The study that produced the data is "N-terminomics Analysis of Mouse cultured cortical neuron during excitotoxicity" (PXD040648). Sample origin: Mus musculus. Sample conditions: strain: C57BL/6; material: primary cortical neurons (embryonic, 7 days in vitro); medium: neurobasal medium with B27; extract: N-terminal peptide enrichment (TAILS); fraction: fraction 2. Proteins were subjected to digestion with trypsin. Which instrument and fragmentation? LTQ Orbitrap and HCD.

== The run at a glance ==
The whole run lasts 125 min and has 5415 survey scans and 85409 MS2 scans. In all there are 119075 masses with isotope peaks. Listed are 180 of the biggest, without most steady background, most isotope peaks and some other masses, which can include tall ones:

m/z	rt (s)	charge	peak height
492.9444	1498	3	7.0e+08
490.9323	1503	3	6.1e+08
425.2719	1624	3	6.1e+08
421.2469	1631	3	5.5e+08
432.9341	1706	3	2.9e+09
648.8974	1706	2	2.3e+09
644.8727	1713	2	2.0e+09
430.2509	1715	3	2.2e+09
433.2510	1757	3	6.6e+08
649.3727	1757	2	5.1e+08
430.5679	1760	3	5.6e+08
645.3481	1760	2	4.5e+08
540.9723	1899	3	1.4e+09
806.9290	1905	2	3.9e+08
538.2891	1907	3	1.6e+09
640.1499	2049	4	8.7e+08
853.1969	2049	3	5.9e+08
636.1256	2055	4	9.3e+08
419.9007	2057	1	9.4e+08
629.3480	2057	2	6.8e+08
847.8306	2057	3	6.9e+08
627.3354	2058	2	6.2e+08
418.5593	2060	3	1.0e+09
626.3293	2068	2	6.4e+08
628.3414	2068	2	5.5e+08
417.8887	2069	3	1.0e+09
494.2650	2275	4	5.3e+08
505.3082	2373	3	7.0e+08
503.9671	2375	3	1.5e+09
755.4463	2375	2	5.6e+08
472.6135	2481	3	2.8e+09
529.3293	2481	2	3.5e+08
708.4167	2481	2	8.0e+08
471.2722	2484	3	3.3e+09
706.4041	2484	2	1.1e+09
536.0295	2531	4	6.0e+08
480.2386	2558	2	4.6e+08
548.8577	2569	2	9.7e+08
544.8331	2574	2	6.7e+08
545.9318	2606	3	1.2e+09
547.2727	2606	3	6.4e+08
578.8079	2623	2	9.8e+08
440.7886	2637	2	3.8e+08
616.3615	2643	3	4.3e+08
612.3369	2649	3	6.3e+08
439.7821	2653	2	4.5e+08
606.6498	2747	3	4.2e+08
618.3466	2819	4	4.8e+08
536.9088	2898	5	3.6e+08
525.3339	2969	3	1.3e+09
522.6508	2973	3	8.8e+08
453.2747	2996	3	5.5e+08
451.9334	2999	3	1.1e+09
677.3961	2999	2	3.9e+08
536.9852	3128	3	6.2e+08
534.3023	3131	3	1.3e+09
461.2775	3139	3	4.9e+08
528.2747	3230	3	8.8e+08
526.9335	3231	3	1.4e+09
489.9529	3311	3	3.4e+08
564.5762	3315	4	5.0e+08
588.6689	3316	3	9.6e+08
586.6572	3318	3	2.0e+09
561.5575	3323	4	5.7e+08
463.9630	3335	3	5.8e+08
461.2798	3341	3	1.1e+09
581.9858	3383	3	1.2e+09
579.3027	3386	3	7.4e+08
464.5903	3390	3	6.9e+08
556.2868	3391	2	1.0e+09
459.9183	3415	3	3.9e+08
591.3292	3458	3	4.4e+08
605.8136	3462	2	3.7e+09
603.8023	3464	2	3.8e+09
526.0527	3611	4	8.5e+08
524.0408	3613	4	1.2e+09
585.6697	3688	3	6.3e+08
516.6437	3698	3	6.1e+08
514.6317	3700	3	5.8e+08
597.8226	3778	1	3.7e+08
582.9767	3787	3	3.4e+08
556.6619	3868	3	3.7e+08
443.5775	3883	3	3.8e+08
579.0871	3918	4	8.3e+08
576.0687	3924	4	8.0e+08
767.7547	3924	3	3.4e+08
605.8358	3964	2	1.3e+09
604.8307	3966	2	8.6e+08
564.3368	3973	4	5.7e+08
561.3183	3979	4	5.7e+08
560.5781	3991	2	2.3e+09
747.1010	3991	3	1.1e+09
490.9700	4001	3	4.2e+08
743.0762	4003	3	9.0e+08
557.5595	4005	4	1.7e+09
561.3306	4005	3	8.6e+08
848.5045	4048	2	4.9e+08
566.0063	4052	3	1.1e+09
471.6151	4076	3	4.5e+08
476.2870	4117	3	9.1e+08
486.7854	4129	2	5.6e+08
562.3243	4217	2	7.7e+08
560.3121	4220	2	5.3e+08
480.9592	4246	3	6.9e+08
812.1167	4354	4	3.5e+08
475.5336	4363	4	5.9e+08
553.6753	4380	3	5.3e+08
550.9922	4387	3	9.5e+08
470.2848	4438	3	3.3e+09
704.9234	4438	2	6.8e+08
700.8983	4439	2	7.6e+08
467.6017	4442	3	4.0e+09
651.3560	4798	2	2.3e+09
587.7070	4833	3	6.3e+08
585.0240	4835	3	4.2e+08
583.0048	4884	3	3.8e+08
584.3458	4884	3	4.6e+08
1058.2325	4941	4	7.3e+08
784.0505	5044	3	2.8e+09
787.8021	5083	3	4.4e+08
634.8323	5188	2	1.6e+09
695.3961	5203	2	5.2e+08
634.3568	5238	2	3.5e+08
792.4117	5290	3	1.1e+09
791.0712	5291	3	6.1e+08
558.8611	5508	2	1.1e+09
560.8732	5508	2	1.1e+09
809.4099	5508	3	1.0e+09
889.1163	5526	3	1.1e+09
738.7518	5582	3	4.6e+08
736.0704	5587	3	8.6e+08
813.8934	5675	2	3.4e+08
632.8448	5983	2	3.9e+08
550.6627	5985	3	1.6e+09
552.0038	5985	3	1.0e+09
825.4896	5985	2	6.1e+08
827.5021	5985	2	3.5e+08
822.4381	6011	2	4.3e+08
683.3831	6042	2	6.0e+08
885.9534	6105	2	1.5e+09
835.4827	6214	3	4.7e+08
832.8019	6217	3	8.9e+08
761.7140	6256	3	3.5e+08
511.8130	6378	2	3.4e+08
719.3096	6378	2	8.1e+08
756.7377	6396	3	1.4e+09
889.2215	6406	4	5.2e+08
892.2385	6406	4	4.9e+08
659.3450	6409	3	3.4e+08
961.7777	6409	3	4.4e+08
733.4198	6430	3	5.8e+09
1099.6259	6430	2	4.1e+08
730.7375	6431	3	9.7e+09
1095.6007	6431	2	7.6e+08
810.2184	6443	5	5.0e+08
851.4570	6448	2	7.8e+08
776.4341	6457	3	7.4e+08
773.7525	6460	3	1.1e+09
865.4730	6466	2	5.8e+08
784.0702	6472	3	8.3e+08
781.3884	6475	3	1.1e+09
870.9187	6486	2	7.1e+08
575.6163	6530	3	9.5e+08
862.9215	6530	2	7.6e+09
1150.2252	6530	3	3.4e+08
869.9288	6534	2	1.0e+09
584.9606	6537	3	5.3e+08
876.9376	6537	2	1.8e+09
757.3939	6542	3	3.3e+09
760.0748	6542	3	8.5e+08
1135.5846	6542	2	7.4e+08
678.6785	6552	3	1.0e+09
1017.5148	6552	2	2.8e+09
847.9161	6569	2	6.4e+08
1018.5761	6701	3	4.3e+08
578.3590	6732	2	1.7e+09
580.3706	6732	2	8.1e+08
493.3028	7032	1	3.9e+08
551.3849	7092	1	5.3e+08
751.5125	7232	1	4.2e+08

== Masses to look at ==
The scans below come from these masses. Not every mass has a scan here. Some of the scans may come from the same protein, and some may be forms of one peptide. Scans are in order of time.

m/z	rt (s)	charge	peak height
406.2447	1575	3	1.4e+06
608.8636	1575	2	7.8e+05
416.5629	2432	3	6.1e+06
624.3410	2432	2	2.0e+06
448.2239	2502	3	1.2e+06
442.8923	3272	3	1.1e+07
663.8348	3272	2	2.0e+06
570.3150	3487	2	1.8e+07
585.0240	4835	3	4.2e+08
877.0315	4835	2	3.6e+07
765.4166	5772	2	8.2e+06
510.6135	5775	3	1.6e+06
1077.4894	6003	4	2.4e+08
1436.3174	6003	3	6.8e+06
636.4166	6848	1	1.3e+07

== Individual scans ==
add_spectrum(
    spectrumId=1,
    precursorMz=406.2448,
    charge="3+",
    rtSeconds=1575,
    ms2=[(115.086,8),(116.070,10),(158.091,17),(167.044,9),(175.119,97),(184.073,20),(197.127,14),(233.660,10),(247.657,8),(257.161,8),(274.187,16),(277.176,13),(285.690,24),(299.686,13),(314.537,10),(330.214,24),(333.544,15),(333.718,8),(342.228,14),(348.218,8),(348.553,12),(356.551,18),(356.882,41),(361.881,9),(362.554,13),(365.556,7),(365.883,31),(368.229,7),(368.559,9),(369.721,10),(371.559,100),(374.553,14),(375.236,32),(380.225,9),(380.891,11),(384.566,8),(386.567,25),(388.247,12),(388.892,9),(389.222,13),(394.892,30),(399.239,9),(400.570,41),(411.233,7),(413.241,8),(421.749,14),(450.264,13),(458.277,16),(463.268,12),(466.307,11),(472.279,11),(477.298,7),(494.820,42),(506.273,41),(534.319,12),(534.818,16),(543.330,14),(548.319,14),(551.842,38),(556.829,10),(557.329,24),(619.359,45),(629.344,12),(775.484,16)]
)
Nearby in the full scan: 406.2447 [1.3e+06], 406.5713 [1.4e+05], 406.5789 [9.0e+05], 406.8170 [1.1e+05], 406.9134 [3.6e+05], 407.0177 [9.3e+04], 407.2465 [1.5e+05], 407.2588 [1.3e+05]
Top hit: NNGK[Dimethyl]K[Dimethyl]LMTVR
Confidence in the match: probable, 90%
What each peak is: 175.119 y1, 619.359 y5, 494.820 y8++, 400.570 p-NH3+++, 506.273 y4, 551.842 y9++, 375.236 y3, 330.214 y8+++, 158.091 y1-NH3, 775.484 y6, 274.187 y2, 421.749 b7++, 543.330 y9-NH3++, 299.686 b5++, 463.268 b8-H2O++, 388.247 y6++, 466.307 y7++, 413.241 b7-NH3++, 257.161 y2-NH3, 368.229 y9+++

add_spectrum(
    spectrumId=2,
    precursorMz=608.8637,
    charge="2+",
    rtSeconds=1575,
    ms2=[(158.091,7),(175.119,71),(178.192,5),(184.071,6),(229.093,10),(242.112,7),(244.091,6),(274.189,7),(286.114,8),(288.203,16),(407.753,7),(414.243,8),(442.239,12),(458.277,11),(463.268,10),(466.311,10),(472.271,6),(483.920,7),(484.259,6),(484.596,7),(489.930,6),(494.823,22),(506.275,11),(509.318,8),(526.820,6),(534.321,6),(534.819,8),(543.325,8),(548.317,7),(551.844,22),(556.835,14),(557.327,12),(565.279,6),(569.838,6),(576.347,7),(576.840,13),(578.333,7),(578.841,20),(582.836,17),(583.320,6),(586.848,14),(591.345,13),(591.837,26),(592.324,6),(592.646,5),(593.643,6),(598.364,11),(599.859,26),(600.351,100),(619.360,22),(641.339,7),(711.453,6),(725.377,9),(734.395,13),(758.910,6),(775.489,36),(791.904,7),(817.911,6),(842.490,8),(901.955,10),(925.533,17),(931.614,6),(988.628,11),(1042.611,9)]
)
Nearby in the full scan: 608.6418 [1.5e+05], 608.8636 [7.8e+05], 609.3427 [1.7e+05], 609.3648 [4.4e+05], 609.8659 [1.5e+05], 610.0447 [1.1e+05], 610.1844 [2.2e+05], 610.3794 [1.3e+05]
The same neutral mass as scan 1, in a different charge state and at about the same time. Recurring here: that scan's y1, y2, y4, y5, y6, y7++, y8++ and y9++.
Top hit: NNGK[Dimethyl]K[Dimethyl]LMTVR
Confidence in the match: probable, 90%
What each peak is: 600.351 p-NH3++, 175.119 y1, 775.489 y6, 599.859 p-H2O++, 551.844 y9++, 619.360 y5, 494.823 y8++, 925.533 b8-H2O, 442.239 b4, 506.275 y4, 988.628 y8, 598.364 b5, 229.093 b2, 466.311 y7++, 463.268 b8-H2O++, 1042.611 b9, 543.325 y9-NH3++, 842.490 b7, 414.243 a4, 286.114 b3, 274.189 y2, 158.091 y1-NH3, 931.614 y7, 711.453 b6, 472.271 b8++

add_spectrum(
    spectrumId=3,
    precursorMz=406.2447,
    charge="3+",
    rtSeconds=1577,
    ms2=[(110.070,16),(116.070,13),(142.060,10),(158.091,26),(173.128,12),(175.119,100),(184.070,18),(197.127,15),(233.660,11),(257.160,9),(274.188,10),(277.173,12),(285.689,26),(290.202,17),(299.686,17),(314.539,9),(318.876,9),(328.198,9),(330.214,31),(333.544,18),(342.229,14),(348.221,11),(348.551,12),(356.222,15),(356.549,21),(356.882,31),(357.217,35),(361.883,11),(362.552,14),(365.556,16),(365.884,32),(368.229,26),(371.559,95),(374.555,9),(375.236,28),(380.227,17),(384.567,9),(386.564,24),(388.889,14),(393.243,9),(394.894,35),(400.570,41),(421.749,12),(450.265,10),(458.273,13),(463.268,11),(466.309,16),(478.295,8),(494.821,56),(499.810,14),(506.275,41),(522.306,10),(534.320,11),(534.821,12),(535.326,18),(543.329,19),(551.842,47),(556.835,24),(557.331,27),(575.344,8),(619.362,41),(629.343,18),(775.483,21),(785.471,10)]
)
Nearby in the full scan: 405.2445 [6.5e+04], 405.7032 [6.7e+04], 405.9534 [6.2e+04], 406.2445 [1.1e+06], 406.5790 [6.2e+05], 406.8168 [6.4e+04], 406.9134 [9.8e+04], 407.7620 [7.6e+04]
The same precursor as scan 1 and at about the same time. The peaks in common include scan 1's y4, y5, y6, y7++, y8++, y8+++, y9++ and y9+++.
Top hit: NNGK[Dimethyl]K[Dimethyl]LMTVR
Confidence in the match: probable, 90%
What each peak is: 175.119 y1, 494.821 y8++, 551.842 y9++, 506.275 y4, 400.570 p-NH3+++, 619.362 y5, 330.214 y8+++, 375.236 y3, 158.091 y1-NH3, 368.229 y9+++, 775.483 y6, 543.329 y9-NH3++, 299.686 b5++, 466.309 y7++, 421.749 b7++, 463.268 b8-H2O++, 274.188 y2, 328.198 internal-NGK[Dimethyl], 257.160 y2-NH3

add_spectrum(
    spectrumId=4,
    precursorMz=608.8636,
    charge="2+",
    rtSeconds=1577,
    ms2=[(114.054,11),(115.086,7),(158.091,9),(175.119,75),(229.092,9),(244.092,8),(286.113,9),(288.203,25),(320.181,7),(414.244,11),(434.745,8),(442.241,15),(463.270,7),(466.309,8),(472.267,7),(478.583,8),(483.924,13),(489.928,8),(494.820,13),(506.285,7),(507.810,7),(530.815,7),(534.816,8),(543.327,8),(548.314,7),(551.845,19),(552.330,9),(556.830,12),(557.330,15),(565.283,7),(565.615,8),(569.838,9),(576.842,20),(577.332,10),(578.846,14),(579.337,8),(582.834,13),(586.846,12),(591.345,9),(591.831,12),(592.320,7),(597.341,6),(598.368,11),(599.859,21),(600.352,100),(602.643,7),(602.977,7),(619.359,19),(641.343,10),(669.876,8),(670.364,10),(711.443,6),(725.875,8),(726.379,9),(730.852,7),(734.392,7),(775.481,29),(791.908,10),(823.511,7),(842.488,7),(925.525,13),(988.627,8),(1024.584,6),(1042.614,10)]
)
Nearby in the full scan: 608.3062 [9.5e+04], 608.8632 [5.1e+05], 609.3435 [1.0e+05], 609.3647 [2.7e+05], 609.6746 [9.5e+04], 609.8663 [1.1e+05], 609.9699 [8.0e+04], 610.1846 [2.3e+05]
Same neutral mass as scan 1, in a different charge state and at about the same time. The peaks in common include scan 1's y1, y4, y5, y6, y7++, y8++ and y9++.
Top hit: NNGK[Dimethyl]K[Dimethyl]LMTVR
Confidence in the match: probable, 90%
What each peak is: 600.352 p-NH3++, 175.119 y1, 775.481 y6, 599.859 p-H2O++, 619.359 y5, 551.845 y9++, 442.241 b4, 494.820 y8++, 925.525 b8-H2O, 598.368 b5, 414.244 a4, 1042.614 b9, 229.092 b2, 286.113 b3, 158.091 y1-NH3, 543.327 y9-NH3++, 988.627 y8, 466.309 y7++, 842.488 b7, 472.267 b8++, 463.270 b8-H2O++, 506.285 y4, 711.443 b6, 1024.584 b9-H2O

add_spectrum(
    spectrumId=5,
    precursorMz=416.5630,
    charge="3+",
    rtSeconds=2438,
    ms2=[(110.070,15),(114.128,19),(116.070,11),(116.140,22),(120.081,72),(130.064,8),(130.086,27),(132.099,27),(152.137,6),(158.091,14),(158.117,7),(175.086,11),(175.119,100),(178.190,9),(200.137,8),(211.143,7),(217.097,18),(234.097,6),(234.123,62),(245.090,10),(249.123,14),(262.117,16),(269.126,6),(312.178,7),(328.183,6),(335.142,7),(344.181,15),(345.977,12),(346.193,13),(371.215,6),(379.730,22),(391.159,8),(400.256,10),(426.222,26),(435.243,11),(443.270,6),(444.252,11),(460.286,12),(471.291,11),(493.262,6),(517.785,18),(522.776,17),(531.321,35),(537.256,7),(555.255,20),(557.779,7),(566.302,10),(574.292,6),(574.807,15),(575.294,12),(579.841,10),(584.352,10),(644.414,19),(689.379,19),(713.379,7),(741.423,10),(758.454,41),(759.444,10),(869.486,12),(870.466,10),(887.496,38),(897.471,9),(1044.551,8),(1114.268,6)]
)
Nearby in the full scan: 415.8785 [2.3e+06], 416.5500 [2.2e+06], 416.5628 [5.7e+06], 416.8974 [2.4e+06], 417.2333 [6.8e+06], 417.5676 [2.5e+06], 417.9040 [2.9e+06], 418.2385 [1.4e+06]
Top hit: [Dimethyl]-ANFENLAK[Dimethyl]ER
Confidence in the match: probable, 90%
What each peak is: 175.119 y1, 120.081 imm. F, 234.123 internal-NF-CO, 758.454 y6, 887.496 y7, 531.321 y4, 379.730 y6++, 644.414 y5, 517.785 y8++, 262.117 internal-NF, 574.807 y9++, 158.091 y1-NH3, 460.286 y3, 869.486 y7-H2O, 444.252 y7++, 435.243 y7-H2O++, 870.466 y7-NH3, 741.423 y6-NH3, 391.159 internal-NFE, 371.215 y6-NH3++

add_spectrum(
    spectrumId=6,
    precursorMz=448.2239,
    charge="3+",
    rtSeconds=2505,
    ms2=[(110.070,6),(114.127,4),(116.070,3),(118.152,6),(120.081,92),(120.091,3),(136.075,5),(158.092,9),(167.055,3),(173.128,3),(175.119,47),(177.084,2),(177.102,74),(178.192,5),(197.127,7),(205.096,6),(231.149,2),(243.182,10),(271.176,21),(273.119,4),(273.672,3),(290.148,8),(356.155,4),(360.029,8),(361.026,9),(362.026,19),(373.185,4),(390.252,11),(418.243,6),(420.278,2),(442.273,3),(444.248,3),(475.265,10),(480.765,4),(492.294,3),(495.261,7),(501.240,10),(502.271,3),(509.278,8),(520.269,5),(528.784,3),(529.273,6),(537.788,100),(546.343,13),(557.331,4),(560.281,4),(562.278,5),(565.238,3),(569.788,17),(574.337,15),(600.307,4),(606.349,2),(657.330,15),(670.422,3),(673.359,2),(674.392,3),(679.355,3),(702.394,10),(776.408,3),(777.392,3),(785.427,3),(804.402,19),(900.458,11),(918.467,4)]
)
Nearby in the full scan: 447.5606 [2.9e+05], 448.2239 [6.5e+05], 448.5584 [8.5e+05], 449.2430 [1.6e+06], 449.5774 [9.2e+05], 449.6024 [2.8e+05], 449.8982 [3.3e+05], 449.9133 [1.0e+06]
Top hit: GFGGK[Dimethyl]FGVQM[Oxidation]DR
Confidence in the match: probable, 85%
Alternative assignments: something else [outside chance, 15%]
What each peak is: 537.788 y10-CH4SO++, 120.081 imm. F, 177.102 a2, 175.119 y1, 271.176 internal-GGK[Dimethyl], 804.402 y7-CH4SO, 569.788 y10++, 657.330 y6-CH4SO, 475.265 b5, 501.240 y4-CH4SO, 158.092 y1-NH3, 290.148 y2, 418.243 internal-FGGK[Dimethyl], 205.096 b2, 373.185 y3-CH4SO, 600.307 y5-CH4SO, 273.119 y2-NH3, 565.238 y4, 679.355 b7

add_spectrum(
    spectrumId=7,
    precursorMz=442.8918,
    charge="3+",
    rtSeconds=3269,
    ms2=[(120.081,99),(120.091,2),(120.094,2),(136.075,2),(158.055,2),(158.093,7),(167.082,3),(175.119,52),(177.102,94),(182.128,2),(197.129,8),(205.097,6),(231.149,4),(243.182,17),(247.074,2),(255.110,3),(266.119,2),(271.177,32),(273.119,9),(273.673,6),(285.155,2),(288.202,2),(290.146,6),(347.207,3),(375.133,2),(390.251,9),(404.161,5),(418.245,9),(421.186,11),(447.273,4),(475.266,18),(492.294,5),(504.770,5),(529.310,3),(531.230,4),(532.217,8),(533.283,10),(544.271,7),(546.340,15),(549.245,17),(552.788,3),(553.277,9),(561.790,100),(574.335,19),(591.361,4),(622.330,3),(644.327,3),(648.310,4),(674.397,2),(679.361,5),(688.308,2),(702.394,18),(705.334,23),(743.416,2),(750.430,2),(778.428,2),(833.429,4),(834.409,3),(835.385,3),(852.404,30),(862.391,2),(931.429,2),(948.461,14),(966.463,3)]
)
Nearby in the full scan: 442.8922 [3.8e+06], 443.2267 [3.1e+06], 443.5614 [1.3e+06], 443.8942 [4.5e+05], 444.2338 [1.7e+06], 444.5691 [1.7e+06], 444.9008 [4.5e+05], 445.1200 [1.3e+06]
Compared with scan 6, the neutral mass is about 16.00 Da lighter. Recurring here: scan 6's b2, b5, b7, y1 and y2. Shifted by that mass, divided by the ion's charge: scan 6's y4 to 549.245, y10++ to 561.790.
Top hit: GFGGK[Dimethyl]FGVQMDR
Confidence in the match: probable, 90%
What each peak is: 561.790 y10++, 120.081 imm. F, 177.102 a2, 175.119 y1, 271.177 internal-GGK[Dimethyl], 852.404 y7, 705.334 y6, 475.266 b5, 549.245 y4, 421.186 y3, 533.283 y9++, 273.119 y2-NH3, 553.277 y10-NH3++, 418.245 internal-FGGK[Dimethyl], 532.217 y4-NH3, 158.093 y1-NH3, 205.097 b2, 290.146 y2, 504.770 y8++, 679.361 b7, 404.161 y3-NH3, 447.273 a5, 648.310 y5, 531.230 y4-H2O, 552.788 y10-H2O++, 622.330 b6, 835.385 y7-NH3, 266.119 y4-H2O++, 750.430 a8, 375.133 internal-QMD, 247.074 internal-MD, 285.155 internal-GVQ, 688.308 y6-NH3, 778.428 b8

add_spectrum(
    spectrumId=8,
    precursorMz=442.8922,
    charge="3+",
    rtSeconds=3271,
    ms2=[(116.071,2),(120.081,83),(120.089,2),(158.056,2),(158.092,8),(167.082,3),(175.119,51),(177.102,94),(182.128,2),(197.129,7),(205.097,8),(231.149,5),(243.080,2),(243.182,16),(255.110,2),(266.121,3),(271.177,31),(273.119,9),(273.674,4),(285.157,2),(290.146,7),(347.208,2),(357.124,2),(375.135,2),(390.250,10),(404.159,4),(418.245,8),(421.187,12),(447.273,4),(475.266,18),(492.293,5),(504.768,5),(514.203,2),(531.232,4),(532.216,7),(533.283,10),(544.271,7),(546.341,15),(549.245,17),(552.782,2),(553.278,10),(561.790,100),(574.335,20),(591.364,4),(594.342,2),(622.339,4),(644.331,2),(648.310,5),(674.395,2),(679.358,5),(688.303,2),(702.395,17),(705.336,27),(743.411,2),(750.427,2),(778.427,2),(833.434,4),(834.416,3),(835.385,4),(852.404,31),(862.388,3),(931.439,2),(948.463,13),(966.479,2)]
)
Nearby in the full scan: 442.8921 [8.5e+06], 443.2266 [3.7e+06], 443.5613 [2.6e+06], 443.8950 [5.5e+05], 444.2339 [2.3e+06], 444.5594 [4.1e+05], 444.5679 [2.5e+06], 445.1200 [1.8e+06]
The same precursor as scan 7 and at about the same time. Shared peaks include that scan's y3, y4, y5, y6, y7, y8++, y9++ and y10++.
Top hit: GFGGK[Dimethyl]FGVQMDR
Confidence in the match: probable, 90%
What each peak is: 561.790 y10++, 177.102 a2, 120.081 imm. F, 175.119 y1, 852.404 y7, 271.177 internal-GGK[Dimethyl], 705.336 y6, 475.266 b5, 549.245 y4, 421.187 y3, 533.283 y9++, 553.278 y10-NH3++, 273.119 y2-NH3, 418.245 internal-FGGK[Dimethyl], 158.092 y1-NH3, 205.097 b2, 532.216 y4-NH3, 290.146 y2, 679.358 b7, 504.768 y8++, 648.310 y5, 404.159 y3-NH3, 447.273 a5, 622.339 b6, 835.385 y7-NH3, 531.232 y4-H2O, 266.121 y4-H2O++, 552.782 y10-H2O++, 285.157 internal-GVQ, 750.427 a8, 688.303 y6-NH3, 594.342 a6, 778.427 b8, 375.135 internal-QMD

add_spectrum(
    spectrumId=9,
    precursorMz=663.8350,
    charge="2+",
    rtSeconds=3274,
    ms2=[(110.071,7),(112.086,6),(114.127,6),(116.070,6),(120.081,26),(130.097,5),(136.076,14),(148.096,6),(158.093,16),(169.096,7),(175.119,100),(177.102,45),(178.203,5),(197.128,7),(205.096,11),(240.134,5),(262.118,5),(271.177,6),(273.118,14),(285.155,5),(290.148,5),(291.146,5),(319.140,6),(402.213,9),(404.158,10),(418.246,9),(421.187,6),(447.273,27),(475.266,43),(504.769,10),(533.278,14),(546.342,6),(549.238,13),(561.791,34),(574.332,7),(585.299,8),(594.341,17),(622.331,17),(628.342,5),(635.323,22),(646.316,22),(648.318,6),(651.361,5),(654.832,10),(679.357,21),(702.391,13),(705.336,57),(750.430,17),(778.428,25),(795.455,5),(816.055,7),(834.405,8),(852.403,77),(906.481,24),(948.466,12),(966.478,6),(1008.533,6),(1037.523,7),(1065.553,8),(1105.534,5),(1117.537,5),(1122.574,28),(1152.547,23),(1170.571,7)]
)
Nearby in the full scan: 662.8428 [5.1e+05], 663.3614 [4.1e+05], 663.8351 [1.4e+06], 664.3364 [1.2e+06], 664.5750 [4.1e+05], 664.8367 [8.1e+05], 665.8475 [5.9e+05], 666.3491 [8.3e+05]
The same neutral mass as scan 8, at another charge and at about the same time. Recurring here: scan 8's y3, y4, y5, y6, y7, y8++, y9++ and y10++.
Top hit: GFGGK[Dimethyl]FGVQMDR
Confidence in the match: probable, 90%
What each peak is: 175.119 y1, 852.403 y7, 705.336 y6, 177.102 a2, 475.266 b5, 561.791 y10++, 1122.574 y10, 447.273 a5, 120.081 imm. F, 778.428 b8, 906.481 b9, 1152.547 b11, 635.323 y11++, 679.357 b7, 594.341 a6, 622.331 b6, 750.430 a8, 158.093 y1-NH3, 533.278 y9++, 273.118 y2-NH3, 549.238 y4, 205.096 b2, 654.832 p-H2O++, 504.769 y8++, 404.158 y3-NH3, 418.246 internal-FGGK[Dimethyl], 1065.553 y9, 1037.523 b10, 421.187 y3, 319.140 b4, 112.086 imm. R-NH3, 1008.533 y8, 648.318 y5, 271.177 internal-GGK[Dimethyl], 1105.534 y10-NH3, 290.148 y2, 262.118 b3, 291.146 a4, 285.155 internal-GVQ, 651.361 a7

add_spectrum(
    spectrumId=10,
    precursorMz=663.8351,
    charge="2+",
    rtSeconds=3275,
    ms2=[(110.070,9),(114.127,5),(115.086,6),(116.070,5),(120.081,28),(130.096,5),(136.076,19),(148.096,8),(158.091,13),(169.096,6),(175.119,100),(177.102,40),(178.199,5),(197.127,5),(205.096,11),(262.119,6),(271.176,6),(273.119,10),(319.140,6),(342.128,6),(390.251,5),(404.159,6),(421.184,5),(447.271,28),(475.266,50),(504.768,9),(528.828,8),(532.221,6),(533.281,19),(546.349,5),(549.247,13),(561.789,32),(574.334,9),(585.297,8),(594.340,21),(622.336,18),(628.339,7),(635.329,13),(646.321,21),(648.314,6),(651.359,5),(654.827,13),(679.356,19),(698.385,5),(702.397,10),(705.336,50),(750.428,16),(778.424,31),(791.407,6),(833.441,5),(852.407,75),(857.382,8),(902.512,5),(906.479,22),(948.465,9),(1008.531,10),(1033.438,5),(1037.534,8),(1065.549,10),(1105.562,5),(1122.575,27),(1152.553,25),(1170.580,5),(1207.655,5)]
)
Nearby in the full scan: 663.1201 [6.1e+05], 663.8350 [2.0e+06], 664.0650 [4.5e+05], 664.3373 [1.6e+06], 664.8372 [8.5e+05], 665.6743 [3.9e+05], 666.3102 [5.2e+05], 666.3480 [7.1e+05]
The same precursor as scan 9 and at about the same time. Recurring here: scan 9's y7, y8, y8++, y9, y9++, y10, y10++ and y11++.
Top hit: GFGGK[Dimethyl]FGVQMDR
Confidence in the match: probable, 90%
What each peak is: 175.119 y1, 852.407 y7, 475.266 b5, 705.336 y6, 177.102 a2, 561.789 y10++, 778.424 b8, 120.081 imm. F, 447.271 a5, 1122.575 y10, 1152.553 b11, 906.479 b9, 594.340 a6, 533.281 y9++, 679.356 b7, 622.336 b6, 750.428 a8, 635.329 y11++, 158.091 y1-NH3, 654.827 p-H2O++, 549.247 y4, 205.096 b2, 1008.531 y8, 273.119 y2-NH3, 1065.549 y9, 504.768 y8++, 1037.534 b10, 262.119 b3, 532.221 y4-NH3, 648.314 y5, 404.159 y3-NH3, 271.176 internal-GGK[Dimethyl], 319.140 b4, 421.184 y3, 651.359 a7

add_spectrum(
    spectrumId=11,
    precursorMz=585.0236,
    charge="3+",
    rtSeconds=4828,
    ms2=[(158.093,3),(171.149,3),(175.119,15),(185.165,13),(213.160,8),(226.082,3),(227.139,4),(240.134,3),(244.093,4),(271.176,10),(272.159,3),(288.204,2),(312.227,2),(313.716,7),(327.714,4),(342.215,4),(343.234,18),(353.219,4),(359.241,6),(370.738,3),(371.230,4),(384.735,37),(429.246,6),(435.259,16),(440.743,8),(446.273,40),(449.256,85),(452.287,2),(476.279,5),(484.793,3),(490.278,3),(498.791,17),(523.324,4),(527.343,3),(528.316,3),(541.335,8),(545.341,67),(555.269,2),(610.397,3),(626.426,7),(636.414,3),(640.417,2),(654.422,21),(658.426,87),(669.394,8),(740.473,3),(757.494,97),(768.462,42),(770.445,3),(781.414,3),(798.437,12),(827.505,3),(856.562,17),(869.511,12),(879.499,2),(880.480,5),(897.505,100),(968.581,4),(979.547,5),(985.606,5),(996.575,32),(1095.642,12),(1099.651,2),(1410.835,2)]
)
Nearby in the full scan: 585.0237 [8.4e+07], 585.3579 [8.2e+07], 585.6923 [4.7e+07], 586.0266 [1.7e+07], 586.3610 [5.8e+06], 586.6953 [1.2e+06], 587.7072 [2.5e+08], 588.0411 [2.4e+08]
Top hit: [Dimethyl]-DAVK[Dimethyl]ALNK[Dimethyl]TTPLLER
Confidence in the match: outside chance, 35%
Alternative assignments: something else [favoured, 65%]
What each peak is: 768.462 b7, 384.735 b7++, 654.422 b6, 175.119 y1, 541.335 b5, 626.426 a6, 985.606 y8, 227.139 b4-NH3++, 327.714 b6++, 968.581 y8-NH3, 523.324 b5-H2O, 740.473 a7, 484.793 y8-NH3++, 636.414 b6-H2O, 158.093 y1-NH3, 452.287 b4-H2O, 1099.651 y9

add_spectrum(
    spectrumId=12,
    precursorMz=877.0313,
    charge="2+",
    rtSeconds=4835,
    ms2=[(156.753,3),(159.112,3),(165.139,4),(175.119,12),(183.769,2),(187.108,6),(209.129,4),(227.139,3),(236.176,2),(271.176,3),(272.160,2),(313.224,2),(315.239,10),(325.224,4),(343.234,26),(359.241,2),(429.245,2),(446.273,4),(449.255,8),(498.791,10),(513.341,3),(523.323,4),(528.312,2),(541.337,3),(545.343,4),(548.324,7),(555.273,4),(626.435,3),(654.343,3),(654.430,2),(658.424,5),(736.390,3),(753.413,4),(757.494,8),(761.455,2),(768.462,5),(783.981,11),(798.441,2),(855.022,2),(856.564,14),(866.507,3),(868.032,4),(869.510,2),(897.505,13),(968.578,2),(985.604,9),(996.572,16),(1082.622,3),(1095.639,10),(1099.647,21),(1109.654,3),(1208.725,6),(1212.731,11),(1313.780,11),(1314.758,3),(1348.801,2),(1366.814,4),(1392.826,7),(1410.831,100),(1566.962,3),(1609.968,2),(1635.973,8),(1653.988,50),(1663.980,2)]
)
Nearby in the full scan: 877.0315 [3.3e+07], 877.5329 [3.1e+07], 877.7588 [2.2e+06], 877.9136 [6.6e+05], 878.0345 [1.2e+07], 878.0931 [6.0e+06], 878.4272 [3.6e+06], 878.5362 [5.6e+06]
Top hit: [Dimethyl]-DAVK[Dimethyl]ALNK[Dimethyl]TTPLLER
Confidence in the match: uncertain, 40%
Alternative assignments: something else [uncertain, 60%]
What each peak is: 1099.647 y9, 175.119 y1, 1212.731 y10, 985.604 y8, 187.108 a2, 768.462 b7, 868.032 p-H2O++, 523.323 b5-H2O, 541.337 b5, 1082.622 y9-NH3, 513.341 a5, 1109.654 b10-NH3, 968.578 y8-NH3

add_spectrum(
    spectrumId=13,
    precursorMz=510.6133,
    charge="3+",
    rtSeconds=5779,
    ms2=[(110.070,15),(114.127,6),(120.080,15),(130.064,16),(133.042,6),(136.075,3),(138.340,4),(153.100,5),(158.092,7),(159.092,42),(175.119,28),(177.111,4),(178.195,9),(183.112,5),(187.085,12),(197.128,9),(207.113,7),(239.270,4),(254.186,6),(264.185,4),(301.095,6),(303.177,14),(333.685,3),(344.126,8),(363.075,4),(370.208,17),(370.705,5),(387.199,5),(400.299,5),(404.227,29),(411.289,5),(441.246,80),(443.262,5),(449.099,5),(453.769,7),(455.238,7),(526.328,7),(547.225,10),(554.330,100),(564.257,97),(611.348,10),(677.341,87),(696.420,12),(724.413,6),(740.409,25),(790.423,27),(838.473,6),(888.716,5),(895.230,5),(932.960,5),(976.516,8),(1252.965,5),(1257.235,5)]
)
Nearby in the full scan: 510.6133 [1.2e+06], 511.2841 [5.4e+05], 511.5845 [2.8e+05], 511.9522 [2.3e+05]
Top hit: [Dimethyl]-VNQAIWLLC[Carbamidomethyl]TGAR
Confidence in the match: probable, 90%
What each peak is: 554.330 b5, 564.257 y5, 677.341 y6, 441.246 b4, 159.092 imm. W, 404.227 y4, 175.119 y1, 790.423 y7, 740.409 b6, 370.208 b3, 303.177 y3, 547.225 y5-NH3, 158.092 y1-NH3, 133.042 imm. C(cam), 387.199 y4-NH3

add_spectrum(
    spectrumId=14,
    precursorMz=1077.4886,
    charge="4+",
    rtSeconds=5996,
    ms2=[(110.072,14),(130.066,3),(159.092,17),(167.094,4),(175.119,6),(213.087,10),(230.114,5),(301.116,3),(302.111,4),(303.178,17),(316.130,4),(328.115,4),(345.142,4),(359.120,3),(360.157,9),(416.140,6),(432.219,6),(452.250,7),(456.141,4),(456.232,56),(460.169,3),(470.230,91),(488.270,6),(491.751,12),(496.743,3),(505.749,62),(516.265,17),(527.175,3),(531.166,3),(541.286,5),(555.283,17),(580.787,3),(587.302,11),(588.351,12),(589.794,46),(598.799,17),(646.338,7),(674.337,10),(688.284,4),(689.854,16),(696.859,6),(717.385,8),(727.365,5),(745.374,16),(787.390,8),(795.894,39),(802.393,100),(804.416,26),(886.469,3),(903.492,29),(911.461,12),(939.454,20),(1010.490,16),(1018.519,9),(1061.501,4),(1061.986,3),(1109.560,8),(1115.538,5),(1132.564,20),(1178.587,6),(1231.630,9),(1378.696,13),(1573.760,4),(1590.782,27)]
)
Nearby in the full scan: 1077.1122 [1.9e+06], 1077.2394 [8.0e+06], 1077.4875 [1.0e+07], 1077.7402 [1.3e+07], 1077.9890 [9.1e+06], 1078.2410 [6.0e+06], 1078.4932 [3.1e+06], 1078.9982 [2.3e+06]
Top hit: [Dimethyl]-M[Oxidation]WK[Dimethyl]ASAGHAVSITQDDGGADDWETDPDFVNDVSEK[Dimethyl]EQR
Confidence in the match: uncertain, 40%
Alternative assignments: something else [uncertain, 60%]
What each peak is: 795.894 y13++, 903.492 y7, 1590.782 y13, 804.416 b7, 1132.564 y9, 159.092 imm. W, 303.178 y2, 689.854 y11++, 110.072 imm. H, 1378.696 y11, 588.351 y4, 1231.630 y10, 1018.519 y8, 360.157 internal-PDF, 717.385 y5, 787.390 b7-NH3, 452.250 y7++, 175.119 y1, 416.140 internal-QDDG, 432.219 y3, 230.114 internal-ASA, 1115.538 y9-NH3, 1573.760 y13-NH3, 328.115 internal-DPD, 345.142 internal-TQD, 1061.501 y17++, 301.116 internal-DGGA, 359.120 internal-QDD, 886.469 y7-NH3, 460.169 internal-TQDD

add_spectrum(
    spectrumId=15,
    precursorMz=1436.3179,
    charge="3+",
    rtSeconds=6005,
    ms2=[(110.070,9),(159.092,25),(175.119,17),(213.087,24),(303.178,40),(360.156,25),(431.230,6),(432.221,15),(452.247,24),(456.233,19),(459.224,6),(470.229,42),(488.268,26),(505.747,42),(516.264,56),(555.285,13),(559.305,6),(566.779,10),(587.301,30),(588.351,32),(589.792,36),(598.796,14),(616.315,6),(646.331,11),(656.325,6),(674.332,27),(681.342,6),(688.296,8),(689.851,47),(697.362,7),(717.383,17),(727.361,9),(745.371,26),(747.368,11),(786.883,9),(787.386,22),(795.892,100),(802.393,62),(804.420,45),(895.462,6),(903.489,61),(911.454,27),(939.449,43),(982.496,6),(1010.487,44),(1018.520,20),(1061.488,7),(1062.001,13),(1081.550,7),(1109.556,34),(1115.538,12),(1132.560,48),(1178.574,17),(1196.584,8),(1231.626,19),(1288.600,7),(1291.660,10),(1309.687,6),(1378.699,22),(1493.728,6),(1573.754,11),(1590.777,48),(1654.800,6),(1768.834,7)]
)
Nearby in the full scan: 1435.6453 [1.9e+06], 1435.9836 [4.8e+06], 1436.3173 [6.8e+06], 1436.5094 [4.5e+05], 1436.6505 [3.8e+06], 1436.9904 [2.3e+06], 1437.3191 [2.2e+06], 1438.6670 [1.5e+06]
Top hit: [Dimethyl]-M[Oxidation]WK[Dimethyl]ASAGHAVSITQDDGGADDWETDPDFVNDVSEK[Dimethyl]EQR
Confidence in the match: uncertain, 40%
Alternative assignments: something else [uncertain, 60%]
What each peak is: 795.892 y13++, 903.489 y7, 1590.777 y13, 1132.560 y9, 689.851 y11++, 303.178 y2, 588.351 y4, 159.092 imm. W, 360.156 internal-PDF, 213.087 internal-DP, 452.247 y7++, 787.386 b7-NH3, 1378.699 y11, 1018.520 y8, 1231.626 y10, 717.383 y5, 175.119 y1, 432.221 y3, 1115.538 y9-NH3, 1573.754 y13-NH3, 747.368 y12++, 566.779 y9++, 110.070 imm. H, 786.883 y13-H2O++, 688.296 internal-PDFVND, 1061.488 y17++, 616.315 y10++, 1493.728 y12, 459.224 internal-PDFV, 681.342 y11-NH3++

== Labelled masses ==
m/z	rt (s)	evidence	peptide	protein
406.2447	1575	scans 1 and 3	NNGK[Dimethyl]K[Dimethyl]LMTVR	Rps5
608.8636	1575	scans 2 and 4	NNGK[Dimethyl]K[Dimethyl]LMTVR	Rps5
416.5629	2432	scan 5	[Dimethyl]-ANFENLAK[Dimethyl]ER	Cttn
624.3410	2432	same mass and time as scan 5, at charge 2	[Dimethyl]-ANFENLAK[Dimethyl]ER	Cttn
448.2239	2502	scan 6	GFGGK[Dimethyl]FGVQM[Oxidation]DR	Cttn
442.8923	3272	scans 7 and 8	GFGGK[Dimethyl]FGVQMDR	Cttn
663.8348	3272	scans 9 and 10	GFGGK[Dimethyl]FGVQMDR	Cttn
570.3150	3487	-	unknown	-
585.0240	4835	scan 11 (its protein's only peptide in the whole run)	[Dimethyl]-DAVK[Dimethyl]ALNK[Dimethyl]TTPLLER (only a guess)	Ptpra, if the peptide is right (rests on one peptide)
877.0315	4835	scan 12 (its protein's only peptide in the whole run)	[Dimethyl]-DAVK[Dimethyl]ALNK[Dimethyl]TTPLLER (only a guess)	Ptpra, if the peptide is right (rests on one peptide)
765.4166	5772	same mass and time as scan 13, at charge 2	[Dimethyl]-VNQAIWLLC[Carbamidomethyl]TGAR	Rps5
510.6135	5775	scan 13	[Dimethyl]-VNQAIWLLC[Carbamidomethyl]TGAR	Rps5
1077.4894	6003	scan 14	[Dimethyl]-M[Oxidation]WK[Dimethyl]ASAGHAVSITQDDGGADDWETDPDFVNDVSEK[Dimethyl]EQR (only a guess)	Cttn, if the peptide is right
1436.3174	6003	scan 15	[Dimethyl]-M[Oxidation]WK[Dimethyl]ASAGHAVSITQDDGGADDWETDPDFVNDVSEK[Dimethyl]EQR (only a guess)	Cttn, if the peptide is right
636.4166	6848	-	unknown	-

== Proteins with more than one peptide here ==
- Scans 1, 2, 3, 4 and 13: 2 peptides of Small ribosomal subunit protein uS7 (Rps5, P97461). These scans cover residues 82-91 and 147-159 of its 204 residues.
- Scans 5, 6, 7, 8, 9 and 10: 2 peptides of Src substrate cortactin (Cttn, Q60598). These scans cover residues 120-131 and 352-361 of its 546 residues. Scans 14 and 15 may belong here too.